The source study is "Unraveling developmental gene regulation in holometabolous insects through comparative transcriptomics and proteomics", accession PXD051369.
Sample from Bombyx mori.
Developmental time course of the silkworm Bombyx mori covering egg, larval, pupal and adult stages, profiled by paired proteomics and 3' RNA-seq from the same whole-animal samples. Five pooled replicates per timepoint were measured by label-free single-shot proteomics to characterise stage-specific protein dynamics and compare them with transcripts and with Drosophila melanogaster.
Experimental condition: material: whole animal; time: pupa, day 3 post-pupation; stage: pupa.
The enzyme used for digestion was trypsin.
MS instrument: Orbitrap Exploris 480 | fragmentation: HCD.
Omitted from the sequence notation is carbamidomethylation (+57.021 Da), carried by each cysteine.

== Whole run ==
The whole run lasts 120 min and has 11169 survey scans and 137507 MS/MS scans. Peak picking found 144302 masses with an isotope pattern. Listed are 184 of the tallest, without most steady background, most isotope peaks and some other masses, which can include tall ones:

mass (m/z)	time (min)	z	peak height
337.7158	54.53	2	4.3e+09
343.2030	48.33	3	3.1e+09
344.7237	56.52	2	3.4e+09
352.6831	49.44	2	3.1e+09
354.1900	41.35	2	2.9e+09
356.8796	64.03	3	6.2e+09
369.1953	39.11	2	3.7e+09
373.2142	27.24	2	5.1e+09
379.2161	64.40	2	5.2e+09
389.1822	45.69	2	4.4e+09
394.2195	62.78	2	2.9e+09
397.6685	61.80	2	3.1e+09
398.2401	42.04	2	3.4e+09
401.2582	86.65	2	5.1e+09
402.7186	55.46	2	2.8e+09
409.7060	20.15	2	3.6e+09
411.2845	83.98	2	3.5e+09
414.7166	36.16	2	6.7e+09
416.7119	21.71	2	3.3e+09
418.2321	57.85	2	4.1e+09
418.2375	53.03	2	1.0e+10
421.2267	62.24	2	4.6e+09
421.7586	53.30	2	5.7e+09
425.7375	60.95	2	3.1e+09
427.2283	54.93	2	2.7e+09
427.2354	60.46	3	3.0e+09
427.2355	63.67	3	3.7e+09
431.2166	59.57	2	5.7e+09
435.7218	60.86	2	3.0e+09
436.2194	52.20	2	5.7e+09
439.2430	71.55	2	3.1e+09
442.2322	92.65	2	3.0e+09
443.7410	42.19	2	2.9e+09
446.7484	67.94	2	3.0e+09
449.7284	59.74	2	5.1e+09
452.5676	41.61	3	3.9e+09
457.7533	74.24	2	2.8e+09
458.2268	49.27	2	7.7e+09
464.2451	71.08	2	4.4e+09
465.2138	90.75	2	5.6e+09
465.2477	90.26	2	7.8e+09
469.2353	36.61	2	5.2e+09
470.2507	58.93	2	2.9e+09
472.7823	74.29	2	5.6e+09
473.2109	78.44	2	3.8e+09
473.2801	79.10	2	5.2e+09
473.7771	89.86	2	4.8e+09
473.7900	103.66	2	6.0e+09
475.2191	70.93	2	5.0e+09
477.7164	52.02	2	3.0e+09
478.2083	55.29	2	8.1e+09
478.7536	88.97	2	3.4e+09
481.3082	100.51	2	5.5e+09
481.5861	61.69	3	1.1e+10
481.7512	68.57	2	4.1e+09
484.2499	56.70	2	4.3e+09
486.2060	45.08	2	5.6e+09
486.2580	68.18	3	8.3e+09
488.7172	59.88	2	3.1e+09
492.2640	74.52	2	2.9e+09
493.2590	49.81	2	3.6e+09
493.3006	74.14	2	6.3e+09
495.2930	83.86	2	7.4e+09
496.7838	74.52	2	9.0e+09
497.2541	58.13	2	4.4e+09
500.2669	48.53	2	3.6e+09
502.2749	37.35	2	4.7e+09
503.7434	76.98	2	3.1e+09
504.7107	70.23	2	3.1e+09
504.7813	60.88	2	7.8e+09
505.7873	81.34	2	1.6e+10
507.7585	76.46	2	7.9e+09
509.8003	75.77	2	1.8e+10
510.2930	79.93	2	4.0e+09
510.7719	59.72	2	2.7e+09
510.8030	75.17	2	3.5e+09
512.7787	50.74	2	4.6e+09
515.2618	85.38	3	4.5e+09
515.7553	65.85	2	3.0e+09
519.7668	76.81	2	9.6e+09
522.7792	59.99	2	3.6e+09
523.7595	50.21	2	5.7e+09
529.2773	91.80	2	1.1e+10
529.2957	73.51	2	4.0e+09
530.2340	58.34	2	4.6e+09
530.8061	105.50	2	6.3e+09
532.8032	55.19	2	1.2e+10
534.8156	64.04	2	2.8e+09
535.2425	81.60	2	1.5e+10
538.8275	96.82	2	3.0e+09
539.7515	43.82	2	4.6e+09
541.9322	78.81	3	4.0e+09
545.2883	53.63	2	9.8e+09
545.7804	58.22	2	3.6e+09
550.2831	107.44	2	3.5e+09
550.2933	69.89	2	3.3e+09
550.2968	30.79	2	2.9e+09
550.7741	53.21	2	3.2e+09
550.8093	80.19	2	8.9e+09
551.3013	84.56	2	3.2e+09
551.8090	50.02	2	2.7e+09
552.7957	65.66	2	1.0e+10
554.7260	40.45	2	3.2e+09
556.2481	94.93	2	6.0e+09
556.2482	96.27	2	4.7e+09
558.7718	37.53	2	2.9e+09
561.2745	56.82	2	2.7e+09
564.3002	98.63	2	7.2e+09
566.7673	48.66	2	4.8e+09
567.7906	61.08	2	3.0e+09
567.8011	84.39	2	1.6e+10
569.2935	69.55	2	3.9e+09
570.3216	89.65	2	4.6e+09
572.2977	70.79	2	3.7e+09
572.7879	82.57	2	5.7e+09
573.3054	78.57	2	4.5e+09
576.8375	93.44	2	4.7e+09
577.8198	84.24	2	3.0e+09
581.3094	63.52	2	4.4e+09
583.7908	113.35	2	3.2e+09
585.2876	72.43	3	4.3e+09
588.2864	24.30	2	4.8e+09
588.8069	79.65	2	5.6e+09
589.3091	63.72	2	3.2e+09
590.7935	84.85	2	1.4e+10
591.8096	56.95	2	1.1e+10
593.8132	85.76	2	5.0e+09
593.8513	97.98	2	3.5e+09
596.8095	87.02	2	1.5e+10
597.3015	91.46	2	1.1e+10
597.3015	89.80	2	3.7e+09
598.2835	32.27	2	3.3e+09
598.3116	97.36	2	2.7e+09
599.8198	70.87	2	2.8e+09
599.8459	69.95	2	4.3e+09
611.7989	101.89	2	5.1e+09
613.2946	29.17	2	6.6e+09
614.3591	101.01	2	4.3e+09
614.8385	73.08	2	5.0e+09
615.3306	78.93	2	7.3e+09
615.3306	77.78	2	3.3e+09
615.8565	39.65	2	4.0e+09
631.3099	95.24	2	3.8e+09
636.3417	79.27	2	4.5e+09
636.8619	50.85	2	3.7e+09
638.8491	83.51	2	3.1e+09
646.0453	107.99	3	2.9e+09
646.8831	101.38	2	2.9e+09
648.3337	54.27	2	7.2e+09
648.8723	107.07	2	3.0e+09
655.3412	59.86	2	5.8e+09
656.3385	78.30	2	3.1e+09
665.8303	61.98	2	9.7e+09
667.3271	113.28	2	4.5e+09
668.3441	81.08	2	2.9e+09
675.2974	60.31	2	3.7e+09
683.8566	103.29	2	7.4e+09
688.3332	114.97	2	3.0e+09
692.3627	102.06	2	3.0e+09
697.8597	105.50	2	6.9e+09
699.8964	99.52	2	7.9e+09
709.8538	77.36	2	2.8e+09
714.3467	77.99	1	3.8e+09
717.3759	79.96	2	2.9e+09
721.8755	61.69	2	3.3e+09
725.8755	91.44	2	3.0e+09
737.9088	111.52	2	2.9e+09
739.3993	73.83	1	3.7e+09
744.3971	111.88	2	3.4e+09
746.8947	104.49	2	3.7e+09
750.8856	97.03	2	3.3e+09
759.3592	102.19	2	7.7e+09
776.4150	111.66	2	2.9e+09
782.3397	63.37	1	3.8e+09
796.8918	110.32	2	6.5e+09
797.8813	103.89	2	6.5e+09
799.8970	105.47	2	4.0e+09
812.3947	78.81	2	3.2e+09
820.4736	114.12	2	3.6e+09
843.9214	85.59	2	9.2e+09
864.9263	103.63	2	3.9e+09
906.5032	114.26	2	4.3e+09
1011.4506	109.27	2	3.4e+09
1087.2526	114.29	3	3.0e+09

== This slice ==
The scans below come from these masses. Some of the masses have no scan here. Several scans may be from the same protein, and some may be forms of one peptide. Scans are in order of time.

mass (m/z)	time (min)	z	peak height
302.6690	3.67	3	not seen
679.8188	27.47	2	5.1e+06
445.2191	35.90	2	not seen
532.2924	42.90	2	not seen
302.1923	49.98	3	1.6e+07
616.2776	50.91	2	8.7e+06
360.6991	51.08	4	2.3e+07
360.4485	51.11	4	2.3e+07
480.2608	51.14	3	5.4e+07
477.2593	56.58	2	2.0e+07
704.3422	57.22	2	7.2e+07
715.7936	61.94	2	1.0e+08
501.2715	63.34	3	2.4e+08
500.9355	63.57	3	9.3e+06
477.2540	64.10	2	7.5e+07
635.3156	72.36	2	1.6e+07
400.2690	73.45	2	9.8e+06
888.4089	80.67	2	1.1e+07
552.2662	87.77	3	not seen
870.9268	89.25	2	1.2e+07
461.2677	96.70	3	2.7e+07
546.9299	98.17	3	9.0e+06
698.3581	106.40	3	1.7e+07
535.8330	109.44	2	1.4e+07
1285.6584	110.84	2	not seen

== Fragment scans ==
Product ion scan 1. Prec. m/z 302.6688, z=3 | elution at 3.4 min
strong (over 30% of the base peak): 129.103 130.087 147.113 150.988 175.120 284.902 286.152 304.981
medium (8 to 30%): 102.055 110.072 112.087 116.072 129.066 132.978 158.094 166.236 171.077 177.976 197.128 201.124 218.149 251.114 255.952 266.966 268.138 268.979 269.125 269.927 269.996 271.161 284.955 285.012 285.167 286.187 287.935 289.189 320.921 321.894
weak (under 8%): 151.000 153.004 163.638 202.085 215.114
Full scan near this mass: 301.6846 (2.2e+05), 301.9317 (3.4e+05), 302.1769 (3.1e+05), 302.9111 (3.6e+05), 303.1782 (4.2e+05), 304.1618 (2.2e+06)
Annotation: none
Peptide call: none found

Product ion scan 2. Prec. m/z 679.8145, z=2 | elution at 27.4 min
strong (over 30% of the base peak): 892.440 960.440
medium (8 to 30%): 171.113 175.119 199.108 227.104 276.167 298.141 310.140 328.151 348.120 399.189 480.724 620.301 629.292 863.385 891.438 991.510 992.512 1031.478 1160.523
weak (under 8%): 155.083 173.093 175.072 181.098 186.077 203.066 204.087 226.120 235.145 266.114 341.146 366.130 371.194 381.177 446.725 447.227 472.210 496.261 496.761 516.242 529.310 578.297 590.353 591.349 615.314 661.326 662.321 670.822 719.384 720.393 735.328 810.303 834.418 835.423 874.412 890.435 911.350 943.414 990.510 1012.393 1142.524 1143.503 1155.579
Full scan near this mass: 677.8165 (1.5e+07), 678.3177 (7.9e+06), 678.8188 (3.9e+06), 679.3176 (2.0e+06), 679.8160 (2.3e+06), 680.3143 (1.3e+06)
Annotation: [(171.11, "a(2)"), (175.12, "y(1)"), (181.10, "b(2)-H2O"), (199.11, "b(2)"), (226.12, "internal-PQ"), (227.10, "internal-PE"), (276.17, "y(2)"), (298.14, "internal-PEA"), (310.14, "b(3)-H2O"), (328.15, "b(3)"), (341.15, "internal-PQD"), (371.19, "a(4)"), (381.18, "b(4)-H2O"), (399.19, "b(4)"), (472.21, "y(8)-NH3++"), (480.72, "y(8)++"), (516.24, "y(9)++"), (620.30, "y(5)"), (629.29, "y(11)++"), (735.33, "y(6)"), (863.39, "y(7)"), (943.41, "y(8)-NH3"), (960.44, "y(8)"), (1031.48, "y(9)"), (1143.50, "y(10)-NH3"), (1160.52, "y(10)")]
Peptide call: TPEAPQDNTETR
Posterior probability: 99%

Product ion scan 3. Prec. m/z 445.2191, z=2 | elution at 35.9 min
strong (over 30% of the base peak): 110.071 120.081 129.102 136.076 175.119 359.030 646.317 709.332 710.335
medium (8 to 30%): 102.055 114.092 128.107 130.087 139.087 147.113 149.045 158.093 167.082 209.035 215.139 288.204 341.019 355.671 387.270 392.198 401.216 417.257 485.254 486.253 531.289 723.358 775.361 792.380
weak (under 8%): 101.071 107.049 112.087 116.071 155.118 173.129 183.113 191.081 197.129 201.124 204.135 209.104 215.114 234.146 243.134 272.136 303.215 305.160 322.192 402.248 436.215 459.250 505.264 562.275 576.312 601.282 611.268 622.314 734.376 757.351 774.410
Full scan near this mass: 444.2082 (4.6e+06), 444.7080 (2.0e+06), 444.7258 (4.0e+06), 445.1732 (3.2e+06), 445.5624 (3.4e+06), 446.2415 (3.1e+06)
Annotation: [(102.06, "Imm-E"), (112.09, "Imm-R-NH3"), (158.09, "y(1)-NH3"), (175.12, "y(1)"), (272.14, "y(2)-NH3"), (402.25, "y(3)"), (436.22, "prec-H2O++"), (531.29, "y(4)"), (601.28, "b(5)"), (646.32, "y(5)")]
Peptide call: KDDELNR
Posterior probability: 85%

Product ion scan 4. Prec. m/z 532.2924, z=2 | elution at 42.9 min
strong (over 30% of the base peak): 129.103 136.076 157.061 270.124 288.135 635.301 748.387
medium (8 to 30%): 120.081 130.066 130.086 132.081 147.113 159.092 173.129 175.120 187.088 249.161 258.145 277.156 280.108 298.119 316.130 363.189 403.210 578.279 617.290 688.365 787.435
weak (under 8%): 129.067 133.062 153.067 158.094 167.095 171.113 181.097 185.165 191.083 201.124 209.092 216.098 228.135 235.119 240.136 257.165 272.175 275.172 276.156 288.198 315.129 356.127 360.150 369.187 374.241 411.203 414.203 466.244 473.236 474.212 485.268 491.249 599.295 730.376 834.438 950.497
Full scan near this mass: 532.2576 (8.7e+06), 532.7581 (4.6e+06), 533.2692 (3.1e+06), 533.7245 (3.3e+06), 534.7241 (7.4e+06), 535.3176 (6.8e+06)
Annotation: [(129.10, "y(1)-H2O"), (130.09, "y(1)-NH3"), (136.08, "Imm-Y"), (147.11, "y(1)"), (249.16, "a(2)"), (258.15, "y(2)-NH3"), (275.17, "y(2)"), (277.16, "b(2)"), (315.13, "internal-GEQ"), (374.24, "y(3)"), (414.20, "internal-VGEQ"), (485.27, "y(4)-NH3"), (688.37, "y(6)"), (787.44, "y(7)"), (950.50, "y(8)")]
Peptide call: IYVGEQVQK
Posterior probability: 95%

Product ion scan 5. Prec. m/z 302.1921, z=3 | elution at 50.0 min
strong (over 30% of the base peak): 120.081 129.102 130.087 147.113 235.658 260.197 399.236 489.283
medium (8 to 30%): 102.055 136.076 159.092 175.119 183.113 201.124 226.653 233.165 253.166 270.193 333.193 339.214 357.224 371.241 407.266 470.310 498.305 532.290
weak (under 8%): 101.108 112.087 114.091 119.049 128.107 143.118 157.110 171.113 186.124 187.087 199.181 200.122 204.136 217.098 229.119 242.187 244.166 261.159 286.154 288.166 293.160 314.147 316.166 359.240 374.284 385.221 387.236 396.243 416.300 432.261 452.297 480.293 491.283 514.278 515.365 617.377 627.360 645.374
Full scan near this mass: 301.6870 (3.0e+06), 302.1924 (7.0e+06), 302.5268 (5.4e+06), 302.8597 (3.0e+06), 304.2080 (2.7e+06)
Annotation: [(101.11, "Imm-K"), (102.06, "Imm-E"), (112.09, "Imm-R-NH3"), (120.08, "Imm-F"), (129.10, "y(1)-H2O"), (130.09, "y(1)-NH3"), (147.11, "y(1)"), (200.12, "b(3)++"), (201.12, "internal-EV-CO"), (204.14, "y(3)++"), (229.12, "internal-EV"), (233.17, "internal-FL-CO"), (242.19, "y(2)-H2O"), (253.17, "b(2)-NH3"), (260.20, "y(2)"), (261.16, "internal-FL"), (270.19, "b(2)"), (286.15, "internal-RE"), (371.24, "a(3)"), (385.22, "internal-REV"), (387.24, "y(6)-H2O++"), (396.24, "y(6)++"), (399.24, "b(3)"), (407.27, "y(3)"), (470.31, "a(4)"), (480.29, "b(4)-H2O"), (498.31, "b(4)"), (532.29, "internal-REVF"), (617.38, "a(5)"), (627.36, "b(5)-H2O"), (645.37, "b(5)")]
Peptide call: LREVFLK
Posterior probability: 99%

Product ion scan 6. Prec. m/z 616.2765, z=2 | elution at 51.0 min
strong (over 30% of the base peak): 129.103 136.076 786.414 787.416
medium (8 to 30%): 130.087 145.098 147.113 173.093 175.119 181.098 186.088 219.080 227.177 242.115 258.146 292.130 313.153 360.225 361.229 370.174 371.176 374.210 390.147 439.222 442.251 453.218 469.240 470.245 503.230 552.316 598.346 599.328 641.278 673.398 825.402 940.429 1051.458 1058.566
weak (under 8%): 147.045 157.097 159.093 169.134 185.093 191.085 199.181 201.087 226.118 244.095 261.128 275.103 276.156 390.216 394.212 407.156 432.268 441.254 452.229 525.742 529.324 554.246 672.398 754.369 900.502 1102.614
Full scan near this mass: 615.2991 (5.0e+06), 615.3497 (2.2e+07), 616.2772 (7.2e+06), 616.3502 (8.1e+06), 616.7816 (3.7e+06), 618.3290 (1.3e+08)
Annotation: [(129.10, "y(1)-H2O"), (130.09, "y(1)-NH3"), (136.08, "Imm-Y"), (147.11, "y(1)"), (258.15, "y(2)-H2O"), (275.10, "b(2)-NH3"), (276.16, "y(2)"), (292.13, "b(2)"), (407.16, "b(3)"), (439.22, "y(3)"), (525.74, "y(9)-H2O++"), (554.25, "y(4)"), (641.28, "y(5)"), (754.37, "y(6)"), (825.40, "y(7)"), (940.43, "y(8)"), (1051.46, "y(9)-NH3")]
Peptide call: YQDALSDYEK
Posterior probability: 99%

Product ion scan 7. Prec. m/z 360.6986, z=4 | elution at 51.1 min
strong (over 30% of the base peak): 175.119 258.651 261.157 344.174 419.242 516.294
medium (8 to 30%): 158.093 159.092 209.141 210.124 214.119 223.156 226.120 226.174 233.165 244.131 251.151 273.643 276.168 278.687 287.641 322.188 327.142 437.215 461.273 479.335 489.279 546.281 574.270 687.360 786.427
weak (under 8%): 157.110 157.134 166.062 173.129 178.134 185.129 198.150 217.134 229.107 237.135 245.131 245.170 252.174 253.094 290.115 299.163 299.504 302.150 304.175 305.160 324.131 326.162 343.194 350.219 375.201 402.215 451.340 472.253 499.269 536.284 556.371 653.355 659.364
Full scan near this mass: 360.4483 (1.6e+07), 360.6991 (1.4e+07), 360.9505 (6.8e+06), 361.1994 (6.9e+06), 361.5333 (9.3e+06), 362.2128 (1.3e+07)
Annotation: [(157.11, "y(1)-H2O"), (157.13, "internal-IA-CO"), (158.09, "y(1)-NH3"), (175.12, "y(1)"), (185.13, "internal-IA"), (209.14, "internal-VH-CO"), (210.12, "y(3)++"), (217.13, "internal-PF-CO"), (223.16, "a(2)"), (237.14, "internal-VH"), (245.13, "internal-PF"), (251.15, "b(2)"), (253.09, "internal-DH"), (258.65, "y(4)++"), (287.64, "b(5)++"), (304.18, "b(3)-H2O"), (305.16, "y(2)-NH3"), (322.19, "b(3)"), (324.13, "internal-ADH"), (350.22, "internal-HIV"), (402.22, "y(3)-NH3"), (419.24, "y(3)"), (437.22, "b(4)"), (499.27, "y(4)-NH3"), (516.29, "y(4)"), (546.28, "a(5)"), (574.27, "b(5)"), (653.36, "y(5)"), (659.36, "a(6)"), (687.36, "b(6)"), (786.43, "b(7)")]
Peptide call: HIADHIVHPPFR via the M+1 peak
Posterior probability: 99%

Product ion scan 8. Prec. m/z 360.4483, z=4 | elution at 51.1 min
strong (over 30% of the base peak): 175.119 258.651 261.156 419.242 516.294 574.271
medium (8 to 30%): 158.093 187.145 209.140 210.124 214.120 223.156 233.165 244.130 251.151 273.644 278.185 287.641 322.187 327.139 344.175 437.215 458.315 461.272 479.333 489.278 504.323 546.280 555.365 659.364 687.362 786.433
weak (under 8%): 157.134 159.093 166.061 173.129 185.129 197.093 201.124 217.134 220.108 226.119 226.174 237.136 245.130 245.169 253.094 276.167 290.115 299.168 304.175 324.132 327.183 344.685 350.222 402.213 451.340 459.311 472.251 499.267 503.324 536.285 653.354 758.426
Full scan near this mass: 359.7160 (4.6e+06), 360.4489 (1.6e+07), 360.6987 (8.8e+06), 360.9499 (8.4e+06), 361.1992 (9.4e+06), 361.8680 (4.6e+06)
Annotation: [(157.13, "internal-IA-CO"), (158.09, "y(1)-NH3"), (175.12, "y(1)"), (185.13, "internal-IA"), (209.14, "internal-VH-CO"), (210.12, "y(3)++"), (217.13, "internal-PF-CO"), (223.16, "a(2)"), (237.14, "internal-VH"), (245.13, "internal-PF"), (251.15, "b(2)"), (253.09, "internal-DH"), (258.65, "y(4)++"), (287.64, "b(5)++"), (304.18, "b(3)-H2O"), (322.19, "b(3)"), (324.13, "internal-ADH"), (327.18, "y(5)++"), (350.22, "internal-HIV"), (402.21, "y(3)-NH3"), (419.24, "y(3)"), (437.22, "b(4)"), (499.27, "y(4)-NH3"), (516.29, "y(4)"), (546.28, "a(5)"), (574.27, "b(5)"), (653.35, "y(5)"), (659.36, "a(6)"), (687.36, "b(6)"), (786.43, "b(7)")]
Peptide call: HIADHIVHPPFR
Posterior probability: 99%

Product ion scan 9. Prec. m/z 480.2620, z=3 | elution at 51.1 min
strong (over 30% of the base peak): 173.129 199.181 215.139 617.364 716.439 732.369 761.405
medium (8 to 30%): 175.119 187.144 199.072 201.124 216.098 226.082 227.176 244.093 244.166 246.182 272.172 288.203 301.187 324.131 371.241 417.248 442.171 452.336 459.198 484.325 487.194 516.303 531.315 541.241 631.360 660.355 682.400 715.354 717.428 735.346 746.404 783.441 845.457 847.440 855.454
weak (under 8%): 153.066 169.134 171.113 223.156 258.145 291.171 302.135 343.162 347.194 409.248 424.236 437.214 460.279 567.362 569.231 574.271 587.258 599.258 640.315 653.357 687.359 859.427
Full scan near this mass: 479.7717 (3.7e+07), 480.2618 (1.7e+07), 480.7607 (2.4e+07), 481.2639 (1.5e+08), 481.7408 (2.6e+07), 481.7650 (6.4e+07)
Same neutral mass as scan 8, at another charge and at about the same time. The peaks in common include that scan's b(4), b(5), b(6), y(1) and y(5).
Annotation: [(175.12, "y(1)"), (223.16, "a(2)"), (437.21, "b(4)"), (574.27, "b(5)"), (653.36, "y(5)"), (687.36, "b(6)")]
Peptide call: HIADHIVHPPFR
Posterior probability: 90%
Apparently also in the isolation window: ITDM[Oxidation]IVPR [z=2] - b(2) 215.14, y(2) 272.17, y(3) 371.24, y(4) 484.33, y(5) 631.36, y(7) 847.44

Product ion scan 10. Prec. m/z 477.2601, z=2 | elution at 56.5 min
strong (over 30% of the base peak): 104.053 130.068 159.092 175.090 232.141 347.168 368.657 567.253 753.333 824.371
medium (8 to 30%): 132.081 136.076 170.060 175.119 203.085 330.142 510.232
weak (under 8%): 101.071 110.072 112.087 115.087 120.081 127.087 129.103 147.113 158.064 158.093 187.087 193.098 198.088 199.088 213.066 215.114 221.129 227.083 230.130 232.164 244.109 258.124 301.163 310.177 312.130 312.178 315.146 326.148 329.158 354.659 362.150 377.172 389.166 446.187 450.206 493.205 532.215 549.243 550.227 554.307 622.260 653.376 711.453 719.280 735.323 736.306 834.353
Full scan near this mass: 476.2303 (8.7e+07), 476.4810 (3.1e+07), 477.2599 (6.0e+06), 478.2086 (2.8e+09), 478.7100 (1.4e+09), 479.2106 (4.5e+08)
Annotation: none
Peptide call: no confident match

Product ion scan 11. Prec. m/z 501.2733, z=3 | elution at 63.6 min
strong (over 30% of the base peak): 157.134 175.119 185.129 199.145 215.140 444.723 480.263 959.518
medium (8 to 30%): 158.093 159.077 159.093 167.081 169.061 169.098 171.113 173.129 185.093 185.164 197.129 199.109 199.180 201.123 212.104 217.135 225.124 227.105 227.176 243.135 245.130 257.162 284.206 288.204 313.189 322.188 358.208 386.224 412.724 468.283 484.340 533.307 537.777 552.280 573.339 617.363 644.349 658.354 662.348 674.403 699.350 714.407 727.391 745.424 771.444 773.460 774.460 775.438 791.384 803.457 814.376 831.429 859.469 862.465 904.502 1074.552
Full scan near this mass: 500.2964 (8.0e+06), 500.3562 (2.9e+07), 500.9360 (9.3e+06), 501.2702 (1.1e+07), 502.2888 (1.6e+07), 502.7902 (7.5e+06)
Annotation: [(157.13, "a(2)"), (185.13, "b(2)"), (480.26, "y(8)++"), (533.31, "y(4)"), (537.78, "y(9)++"), (662.35, "y(5)"), (775.44, "y(6)"), (862.47, "y(7)"), (959.52, "y(8)"), (1074.55, "y(9)")]
Peptide call: ALELDPSLEETRK via the M+1 peak
Posterior probability: 90%

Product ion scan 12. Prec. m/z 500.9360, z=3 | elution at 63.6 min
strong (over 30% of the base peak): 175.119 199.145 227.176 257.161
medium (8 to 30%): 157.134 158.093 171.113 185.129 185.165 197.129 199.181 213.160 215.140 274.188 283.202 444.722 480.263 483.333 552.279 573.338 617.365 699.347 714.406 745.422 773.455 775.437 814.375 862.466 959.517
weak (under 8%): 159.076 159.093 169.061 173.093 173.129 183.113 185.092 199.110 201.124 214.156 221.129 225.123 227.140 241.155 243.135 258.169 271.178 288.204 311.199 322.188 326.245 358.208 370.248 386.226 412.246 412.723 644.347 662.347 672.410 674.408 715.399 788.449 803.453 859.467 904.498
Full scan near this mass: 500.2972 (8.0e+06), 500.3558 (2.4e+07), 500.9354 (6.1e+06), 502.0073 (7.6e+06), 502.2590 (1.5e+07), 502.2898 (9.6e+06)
Annotation: [(157.13, "a(2)"), (185.13, "b(2)"), (480.26, "y(8)++"), (662.35, "y(5)"), (775.44, "y(6)"), (862.47, "y(7)"), (959.52, "y(8)")]
Peptide call: ALELDPSLEETRK
Posterior probability: 90%

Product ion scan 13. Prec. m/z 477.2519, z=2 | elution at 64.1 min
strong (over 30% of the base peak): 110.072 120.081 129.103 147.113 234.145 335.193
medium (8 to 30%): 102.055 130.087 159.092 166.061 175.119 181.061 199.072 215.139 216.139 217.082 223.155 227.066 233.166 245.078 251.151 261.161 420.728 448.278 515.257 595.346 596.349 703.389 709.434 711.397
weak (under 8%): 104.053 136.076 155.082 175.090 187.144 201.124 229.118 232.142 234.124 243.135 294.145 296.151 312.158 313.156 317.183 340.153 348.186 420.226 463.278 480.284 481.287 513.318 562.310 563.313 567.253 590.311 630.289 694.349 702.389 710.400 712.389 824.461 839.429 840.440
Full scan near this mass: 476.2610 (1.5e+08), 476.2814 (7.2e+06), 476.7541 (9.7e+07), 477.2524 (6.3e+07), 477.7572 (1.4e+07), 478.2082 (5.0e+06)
Annotation: none
Peptide call: no reliable match

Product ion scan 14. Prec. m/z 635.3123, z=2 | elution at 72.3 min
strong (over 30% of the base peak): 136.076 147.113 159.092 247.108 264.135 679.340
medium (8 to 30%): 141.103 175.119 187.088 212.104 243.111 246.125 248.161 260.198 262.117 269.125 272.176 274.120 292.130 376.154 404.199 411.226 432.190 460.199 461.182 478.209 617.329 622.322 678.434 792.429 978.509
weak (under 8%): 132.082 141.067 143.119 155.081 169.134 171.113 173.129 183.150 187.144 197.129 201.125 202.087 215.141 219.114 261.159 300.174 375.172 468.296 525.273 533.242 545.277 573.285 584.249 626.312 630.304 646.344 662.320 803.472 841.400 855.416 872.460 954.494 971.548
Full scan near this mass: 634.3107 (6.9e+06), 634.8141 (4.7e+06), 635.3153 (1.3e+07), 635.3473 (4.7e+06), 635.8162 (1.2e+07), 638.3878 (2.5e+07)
Annotation: [(136.08, "Imm-Y"), (143.12, "internal-LG-CO"), (147.11, "y(1)"), (155.08, "internal-GP"), (159.09, "Imm-W"), (171.11, "internal-LG"), (212.10, "internal-PN"), (248.16, "y(2)"), (264.14, "a(2)"), (269.13, "internal-GPN"), (272.18, "internal-WL-CO"), (274.12, "b(2)-H2O"), (292.13, "b(2)"), (300.17, "internal-WL"), (411.23, "y(3)"), (432.19, "internal-GPNY"), (460.20, "b(3)-H2O"), (461.18, "b(3)-NH3"), (478.21, "b(3)"), (525.27, "y(4)"), (573.29, "b(4)-H2O"), (622.32, "y(5)"), (626.31, "prec-H2O++"), (630.30, "b(5)-H2O"), (662.32, "y(6)-NH3"), (679.34, "y(6)"), (792.43, "y(7)"), (841.40, "b(7)-H2O"), (978.51, "y(8)")]
Peptide call: QYWLGPNYTK
Posterior probability: 90%

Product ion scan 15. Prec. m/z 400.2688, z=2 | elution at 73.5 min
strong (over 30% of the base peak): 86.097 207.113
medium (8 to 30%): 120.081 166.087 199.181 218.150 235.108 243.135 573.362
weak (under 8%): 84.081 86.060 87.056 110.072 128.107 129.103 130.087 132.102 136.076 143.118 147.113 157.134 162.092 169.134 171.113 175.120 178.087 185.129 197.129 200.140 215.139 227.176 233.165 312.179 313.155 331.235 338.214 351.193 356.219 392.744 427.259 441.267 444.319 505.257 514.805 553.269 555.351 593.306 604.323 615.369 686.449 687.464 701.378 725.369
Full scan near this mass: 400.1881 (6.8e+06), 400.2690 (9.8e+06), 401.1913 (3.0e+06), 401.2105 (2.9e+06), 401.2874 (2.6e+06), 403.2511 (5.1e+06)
Annotation: [(84.08, "Imm-K-NH3"), (86.10, "Imm-L/I"), (129.10, "y(1)-H2O"), (130.09, "y(1)-NH3"), (147.11, "y(1)"), (199.18, "a(2)"), (200.14, "y(2)-H2O"), (218.15, "y(2)"), (227.18, "b(2)"), (331.24, "y(3)"), (356.22, "b(3)"), (427.26, "internal-ELIA"), (444.32, "y(4)"), (555.35, "y(5)-H2O"), (573.36, "y(5)"), (686.45, "y(6)")]
Peptide call: LIELIAK
Posterior probability: 85%
Other contenders: ILEIIAK, 15%

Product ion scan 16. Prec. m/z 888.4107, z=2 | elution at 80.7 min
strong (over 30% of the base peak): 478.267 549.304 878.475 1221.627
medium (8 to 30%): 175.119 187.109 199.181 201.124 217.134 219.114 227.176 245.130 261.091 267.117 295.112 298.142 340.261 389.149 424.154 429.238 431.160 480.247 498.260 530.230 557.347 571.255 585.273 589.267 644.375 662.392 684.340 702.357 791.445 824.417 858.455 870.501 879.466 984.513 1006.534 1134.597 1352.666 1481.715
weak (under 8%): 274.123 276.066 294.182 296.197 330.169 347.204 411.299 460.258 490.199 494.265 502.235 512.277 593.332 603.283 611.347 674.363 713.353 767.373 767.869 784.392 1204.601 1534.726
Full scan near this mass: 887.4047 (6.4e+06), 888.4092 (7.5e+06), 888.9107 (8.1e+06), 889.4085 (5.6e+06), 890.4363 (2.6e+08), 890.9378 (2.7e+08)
Annotation: [(175.12, "y(1)"), (267.12, "a(2)"), (295.11, "b(2)"), (347.20, "y(3)"), (424.15, "b(3)"), (557.35, "y(5)"), (644.38, "y(6)"), (791.45, "y(7)"), (878.48, "y(8)"), (1006.53, "y(9)"), (1134.60, "y(10)"), (1204.60, "y(11)-NH3"), (1221.63, "y(11)"), (1352.67, "y(12)"), (1481.72, "y(13)")]
Peptide call: YMEMSQQSFSPITAR
Posterior probability: 99%

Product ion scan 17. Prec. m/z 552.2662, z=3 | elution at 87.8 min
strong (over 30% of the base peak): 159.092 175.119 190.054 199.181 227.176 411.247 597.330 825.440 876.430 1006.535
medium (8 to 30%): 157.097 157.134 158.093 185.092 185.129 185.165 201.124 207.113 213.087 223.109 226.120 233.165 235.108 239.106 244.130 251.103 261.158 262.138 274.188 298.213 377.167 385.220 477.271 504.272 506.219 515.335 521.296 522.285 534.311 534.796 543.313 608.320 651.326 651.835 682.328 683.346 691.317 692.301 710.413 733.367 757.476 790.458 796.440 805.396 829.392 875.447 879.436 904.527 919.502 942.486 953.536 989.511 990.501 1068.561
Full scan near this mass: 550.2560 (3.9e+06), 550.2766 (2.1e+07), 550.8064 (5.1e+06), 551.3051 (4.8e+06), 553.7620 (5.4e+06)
Annotation: [(158.09, "y(1)-NH3"), (159.09, "Imm-W"), (175.12, "y(1)"), (190.05, "b(1)"), (274.19, "y(2)"), (411.25, "y(3)"), (477.27, "y(7)++"), (597.33, "y(4)"), (608.32, "y(9)++"), (651.84, "y(10)++"), (710.41, "y(5)"), (733.37, "y(11)++"), (825.44, "y(6)"), (953.54, "y(7)"), (1068.56, "y(8)")]
Peptide call: [Acetyl]-M[Oxidation]YSFDKDLWHVR
Posterior probability: 90%

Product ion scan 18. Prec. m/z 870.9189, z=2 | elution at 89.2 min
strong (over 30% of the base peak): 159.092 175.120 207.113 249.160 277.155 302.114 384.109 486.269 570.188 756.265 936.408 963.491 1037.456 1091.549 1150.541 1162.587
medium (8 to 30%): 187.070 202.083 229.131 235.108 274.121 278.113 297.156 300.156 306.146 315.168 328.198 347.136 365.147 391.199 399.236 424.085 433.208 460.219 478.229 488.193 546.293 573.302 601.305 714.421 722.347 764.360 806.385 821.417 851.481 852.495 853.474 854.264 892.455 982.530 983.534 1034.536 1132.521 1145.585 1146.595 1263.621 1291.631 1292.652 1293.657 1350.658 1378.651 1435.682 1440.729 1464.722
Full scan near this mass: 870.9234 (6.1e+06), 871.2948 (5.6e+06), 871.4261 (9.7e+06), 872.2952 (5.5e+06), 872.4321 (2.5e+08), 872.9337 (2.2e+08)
Annotation: [(175.12, "y(1)"), (207.11, "a(2)"), (229.13, "y(2)-NH3"), (235.11, "b(2)"), (306.15, "b(3)"), (722.35, "y(6)"), (821.42, "y(7)"), (892.46, "y(8)"), (963.49, "y(9)"), (1034.54, "y(10)"), (1091.55, "y(11)"), (1162.59, "y(12)"), (1291.63, "y(13)"), (1378.65, "y(14)"), (1435.68, "y(15)")]
Peptide call: SFAGSEAGAAAVFEEAAR
Posterior probability: 90%
Apparently also in the isolation window: GELFFYMHQQVIAR [z=2] - b(2) 187.07, b(3) 300.16, y(7) 851.48, y(8) 982.53, y(9) 1145.59, y(10) 1292.65

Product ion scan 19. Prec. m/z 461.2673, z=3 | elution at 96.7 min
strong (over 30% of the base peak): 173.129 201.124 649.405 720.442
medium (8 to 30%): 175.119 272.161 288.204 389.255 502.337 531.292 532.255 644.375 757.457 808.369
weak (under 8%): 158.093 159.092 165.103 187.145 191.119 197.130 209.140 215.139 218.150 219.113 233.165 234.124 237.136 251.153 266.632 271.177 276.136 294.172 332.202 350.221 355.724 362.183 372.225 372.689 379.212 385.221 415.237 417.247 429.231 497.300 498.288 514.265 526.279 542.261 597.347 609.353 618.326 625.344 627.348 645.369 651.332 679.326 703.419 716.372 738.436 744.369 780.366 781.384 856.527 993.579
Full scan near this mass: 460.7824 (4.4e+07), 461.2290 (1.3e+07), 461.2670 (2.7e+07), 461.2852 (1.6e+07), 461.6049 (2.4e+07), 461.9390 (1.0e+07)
Annotation: [(158.09, "y(1)-NH3"), (175.12, "y(1)"), (271.18, "y(2)-NH3"), (276.14, "b(2)"), (288.20, "y(2)"), (350.22, "internal-LHV"), (379.21, "internal-QLH"), (417.25, "y(3)"), (497.30, "y(8)++"), (498.29, "a(4)"), (514.27, "y(4)-NH3"), (526.28, "b(4)"), (531.29, "y(4)"), (609.35, "y(10)-NH3++"), (625.34, "b(5)"), (627.35, "y(5)-NH3"), (644.38, "y(5)"), (738.44, "b(6)"), (757.46, "y(6)"), (856.53, "y(7)"), (993.58, "y(8)")]
Peptide call: FQLHVLLNELR
Posterior probability: 90%

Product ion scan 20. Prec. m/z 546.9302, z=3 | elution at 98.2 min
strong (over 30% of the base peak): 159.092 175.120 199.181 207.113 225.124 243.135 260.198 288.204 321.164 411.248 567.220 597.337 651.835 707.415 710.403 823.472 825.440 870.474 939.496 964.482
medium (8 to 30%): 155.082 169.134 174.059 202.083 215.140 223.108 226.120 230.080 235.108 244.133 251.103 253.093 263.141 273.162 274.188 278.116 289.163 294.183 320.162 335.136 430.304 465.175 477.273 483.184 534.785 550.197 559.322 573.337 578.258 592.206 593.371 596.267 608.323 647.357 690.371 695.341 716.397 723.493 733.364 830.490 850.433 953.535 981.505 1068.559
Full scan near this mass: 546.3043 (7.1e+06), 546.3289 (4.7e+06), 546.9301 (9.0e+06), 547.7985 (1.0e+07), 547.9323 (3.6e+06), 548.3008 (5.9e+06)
Against scan 17, this peptide measures about 16.01 Da lighter. Shared peaks include scan 17's y(3), y(6), y(7), y(7)++, y(8), y(9)++, y(10)++ and y(11)++.
Annotation: [(159.09, "Imm-W"), (174.06, "b(1)"), (175.12, "y(1)"), (274.19, "y(2)"), (411.25, "y(3)"), (477.27, "y(7)++"), (534.79, "y(8)++"), (608.32, "y(9)++"), (651.84, "y(10)++"), (733.36, "y(11)++"), (825.44, "y(6)"), (953.54, "y(7)"), (1068.56, "y(8)")]
Peptide call: [Acetyl]-MYSFDKDLWHVR
Posterior probability: 99%

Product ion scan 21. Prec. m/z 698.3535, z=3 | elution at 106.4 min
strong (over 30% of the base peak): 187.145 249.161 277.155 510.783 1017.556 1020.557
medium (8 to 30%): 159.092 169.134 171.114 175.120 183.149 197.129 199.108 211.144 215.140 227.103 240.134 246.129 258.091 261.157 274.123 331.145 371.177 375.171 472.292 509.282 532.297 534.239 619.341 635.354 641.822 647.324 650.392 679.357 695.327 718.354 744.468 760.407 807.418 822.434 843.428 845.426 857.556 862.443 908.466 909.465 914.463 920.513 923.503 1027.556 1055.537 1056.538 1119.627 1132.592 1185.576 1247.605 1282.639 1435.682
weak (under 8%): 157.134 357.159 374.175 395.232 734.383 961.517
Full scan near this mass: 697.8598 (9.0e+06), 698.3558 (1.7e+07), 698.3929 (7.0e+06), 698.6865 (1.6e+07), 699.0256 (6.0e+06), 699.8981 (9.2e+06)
Annotation: [(171.11, "b(2)"), (331.15, "b(3)"), (395.23, "y(3)"), (509.28, "y(8)++"), (532.30, "y(4)"), (679.36, "y(5)"), (718.35, "y(12)++"), (807.42, "y(6)"), (914.46, "b(16)-H2O++"), (920.51, "y(7)"), (1017.56, "y(8)"), (1132.59, "y(9)"), (1247.61, "y(10)"), (1435.68, "y(12)")]
Peptide call: GLCITLSTDDPLQFHFTK
Posterior probability: 99%
Apparently also in the isolation window: IPEFSWYSPLR [z=2] - y(1) 175.12, b(2) 211.14, y(4) 472.29, y(5) 635.35, y(7) 908.47, y(8) 1055.54

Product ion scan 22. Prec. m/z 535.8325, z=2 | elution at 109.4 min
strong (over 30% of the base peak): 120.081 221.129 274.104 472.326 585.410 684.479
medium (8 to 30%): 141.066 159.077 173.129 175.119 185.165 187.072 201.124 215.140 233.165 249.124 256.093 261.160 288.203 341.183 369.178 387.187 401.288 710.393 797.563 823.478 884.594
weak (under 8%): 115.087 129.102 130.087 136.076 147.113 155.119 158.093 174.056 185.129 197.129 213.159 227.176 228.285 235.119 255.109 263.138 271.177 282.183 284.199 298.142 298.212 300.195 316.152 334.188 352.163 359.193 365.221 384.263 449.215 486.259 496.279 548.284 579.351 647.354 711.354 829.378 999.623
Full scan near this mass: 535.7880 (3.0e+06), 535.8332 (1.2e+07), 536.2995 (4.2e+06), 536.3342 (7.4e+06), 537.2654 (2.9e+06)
Annotation: [(158.09, "y(1)-NH3"), (159.08, "a(2)"), (173.13, "internal-SL-CO"), (175.12, "y(1)"), (185.13, "internal-LA"), (185.17, "internal-LV-CO"), (187.07, "b(2)"), (201.12, "internal-SL"), (213.16, "internal-LV"), (227.18, "internal-LL"), (256.09, "b(3)-H2O"), (271.18, "y(2)-NH3"), (274.10, "b(3)"), (282.18, "internal-SLV-H2O"), (284.20, "internal-VLA"), (288.20, "y(2)"), (298.14, "internal-DSL-H2O"), (298.21, "internal-LAL"), (300.20, "internal-SLV"), (316.15, "internal-DSL"), (359.19, "a(4)"), (369.18, "b(4)-H2O"), (384.26, "y(3)-NH3"), (387.19, "b(4)"), (401.29, "y(3)"), (472.33, "y(4)"), (486.26, "b(5)"), (585.41, "y(5)"), (684.48, "y(6)"), (797.56, "y(7)"), (884.59, "y(8)"), (999.62, "y(9)")]
Peptide call: ADSLVLALLR
Posterior probability: 99%
Apparently also in the isolation window: TFLMTLFAK [z=2] - y(1) 147.11, b(2) 249.12, y(3) 365.22, y(5) 579.35, y(6) 710.39, y(7) 823.48

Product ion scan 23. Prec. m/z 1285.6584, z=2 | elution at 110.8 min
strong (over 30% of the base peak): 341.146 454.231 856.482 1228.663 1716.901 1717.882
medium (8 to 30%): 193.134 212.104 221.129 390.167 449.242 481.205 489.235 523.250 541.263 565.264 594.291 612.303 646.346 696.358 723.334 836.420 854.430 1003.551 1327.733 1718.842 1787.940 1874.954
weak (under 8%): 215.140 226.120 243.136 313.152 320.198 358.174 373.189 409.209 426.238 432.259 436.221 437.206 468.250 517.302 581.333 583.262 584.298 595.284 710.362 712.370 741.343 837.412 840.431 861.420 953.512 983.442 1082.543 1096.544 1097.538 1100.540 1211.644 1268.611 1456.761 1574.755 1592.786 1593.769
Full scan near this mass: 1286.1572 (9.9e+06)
Annotation: [(212.10, "internal-PN"), (215.14, "a(2)"), (226.12, "internal-PQ"), (243.14, "b(2)"), (341.15, "internal-PNE"), (373.19, "internal-PQF"), (390.17, "internal-PYE"), (426.24, "a(4)"), (436.22, "b(4)-H2O"), (437.21, "b(4)-NH3"), (454.23, "b(4)"), (468.25, "internal-PIEQ"), (489.24, "internal-PYEV"), (517.30, "y(4)"), (541.26, "internal-PNELS"), (565.26, "b(5)-H2O"), (581.33, "internal-PIEQI"), (612.30, "internal-PNELSA"), (646.35, "y(5)"), (696.36, "b(6)"), (712.37, "internal-PQFPIE"), (836.42, "b(8)-H2O"), (837.41, "b(8)-NH3"), (854.43, "b(8)"), (856.48, "y(7)"), (1003.55, "y(8)"), (1096.54, "b(10)-H2O"), (1097.54, "b(10)-NH3"), (1211.64, "y(10)-NH3"), (1228.66, "y(10)"), (1327.73, "y(11)"), (1456.76, "y(12)"), (1716.90, "y(14)"), (1787.94, "y(15)"), (1874.95, "y(16)")]
Peptide call: ELPNELSAPYEVPQFPIEQIEK
Posterior probability: 99%

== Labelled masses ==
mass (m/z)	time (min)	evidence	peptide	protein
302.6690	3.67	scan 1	unknown	-
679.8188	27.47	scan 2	TPEAPQDNTETR	AMP deaminase (A0A8R2C5S0)
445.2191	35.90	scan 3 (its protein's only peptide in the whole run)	KDDELNR	H2AX-L (rests on one peptide)
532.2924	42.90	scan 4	IYVGEQVQK	Importin N-terminal domain-containing protein (A0A8R2M7R3)
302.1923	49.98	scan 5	LREVFLK	AMP deaminase (A0A8R2C5S0)
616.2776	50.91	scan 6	YQDALSDYEK	Tetratricopeptide repeat protein 1 (A0A8R1WHQ8)
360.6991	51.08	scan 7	HIADHIVHPPFR via the M+1 peak	AMP deaminase (A0A8R2C5S0)
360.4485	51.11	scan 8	HIADHIVHPPFR	AMP deaminase (A0A8R2C5S0)
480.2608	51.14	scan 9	HIADHIVHPPFR	AMP deaminase (A0A8R2C5S0)
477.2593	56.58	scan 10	unknown	-
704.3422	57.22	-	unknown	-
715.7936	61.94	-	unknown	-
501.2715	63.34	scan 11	ALELDPSLEETRK via the M+1 peak	Tetratricopeptide repeat protein 1 (A0A8R1WHQ8)
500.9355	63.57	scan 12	ALELDPSLEETRK	Tetratricopeptide repeat protein 1 (A0A8R1WHQ8)
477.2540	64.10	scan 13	unknown	-
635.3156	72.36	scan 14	QYWLGPNYTK	AMP deaminase (A0A8R2C5S0)
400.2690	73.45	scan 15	LIELIAK	Importin N-terminal domain-containing protein (A0A8R2M7R3)
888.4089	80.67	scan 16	YMEMSQQSFSPITAR	AMP deaminase (A0A8R2C5S0)
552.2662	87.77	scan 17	[Acetyl]-M[Oxidation]YSFDKDLWHVR	AMP deaminase (A0A8R2C5S0)
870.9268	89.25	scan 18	SFAGSEAGAAAVFEEAAR	AMP deaminase (A0A8R2C5S0)
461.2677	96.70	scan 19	FQLHVLLNELR	AMP deaminase (A0A8R2C5S0)
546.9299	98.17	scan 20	[Acetyl]-MYSFDKDLWHVR	AMP deaminase (A0A8R2C5S0)
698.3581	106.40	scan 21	GLCITLSTDDPLQFHFTK	AMP deaminase (A0A8R2C5S0)
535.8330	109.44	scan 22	ADSLVLALLR	Importin N-terminal domain-containing protein (A0A8R2M7R3)
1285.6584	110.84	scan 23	ELPNELSAPYEVPQFPIEQIEK	AMP deaminase (A0A8R2C5S0)

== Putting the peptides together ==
- Scans 2, 5, 7, 8, 9, 14, 16, 17, 18, 19, 20, 21 and 23: 10 peptides of AMP deaminase (A0A8R2C5S0). These scans cover residues 1-24, 40-61, 82-99, 150-164, 186-197, 275-285, 391-397, 645-662 and 702-711 of its 780 residues.
- Scans 4, 15 and 22: 3 peptides of Importin N-terminal domain-containing protein (A0A8R2M7R3). These scans cover residues 206-215, 349-355 and 549-557 of its 1083 residues.
- Scans 6, 11 and 12: 2 peptides of Tetratricopeptide repeat protein 1 (101745822, A0A8R1WHQ8). These scans cover residues 199-221 of its 280 residues.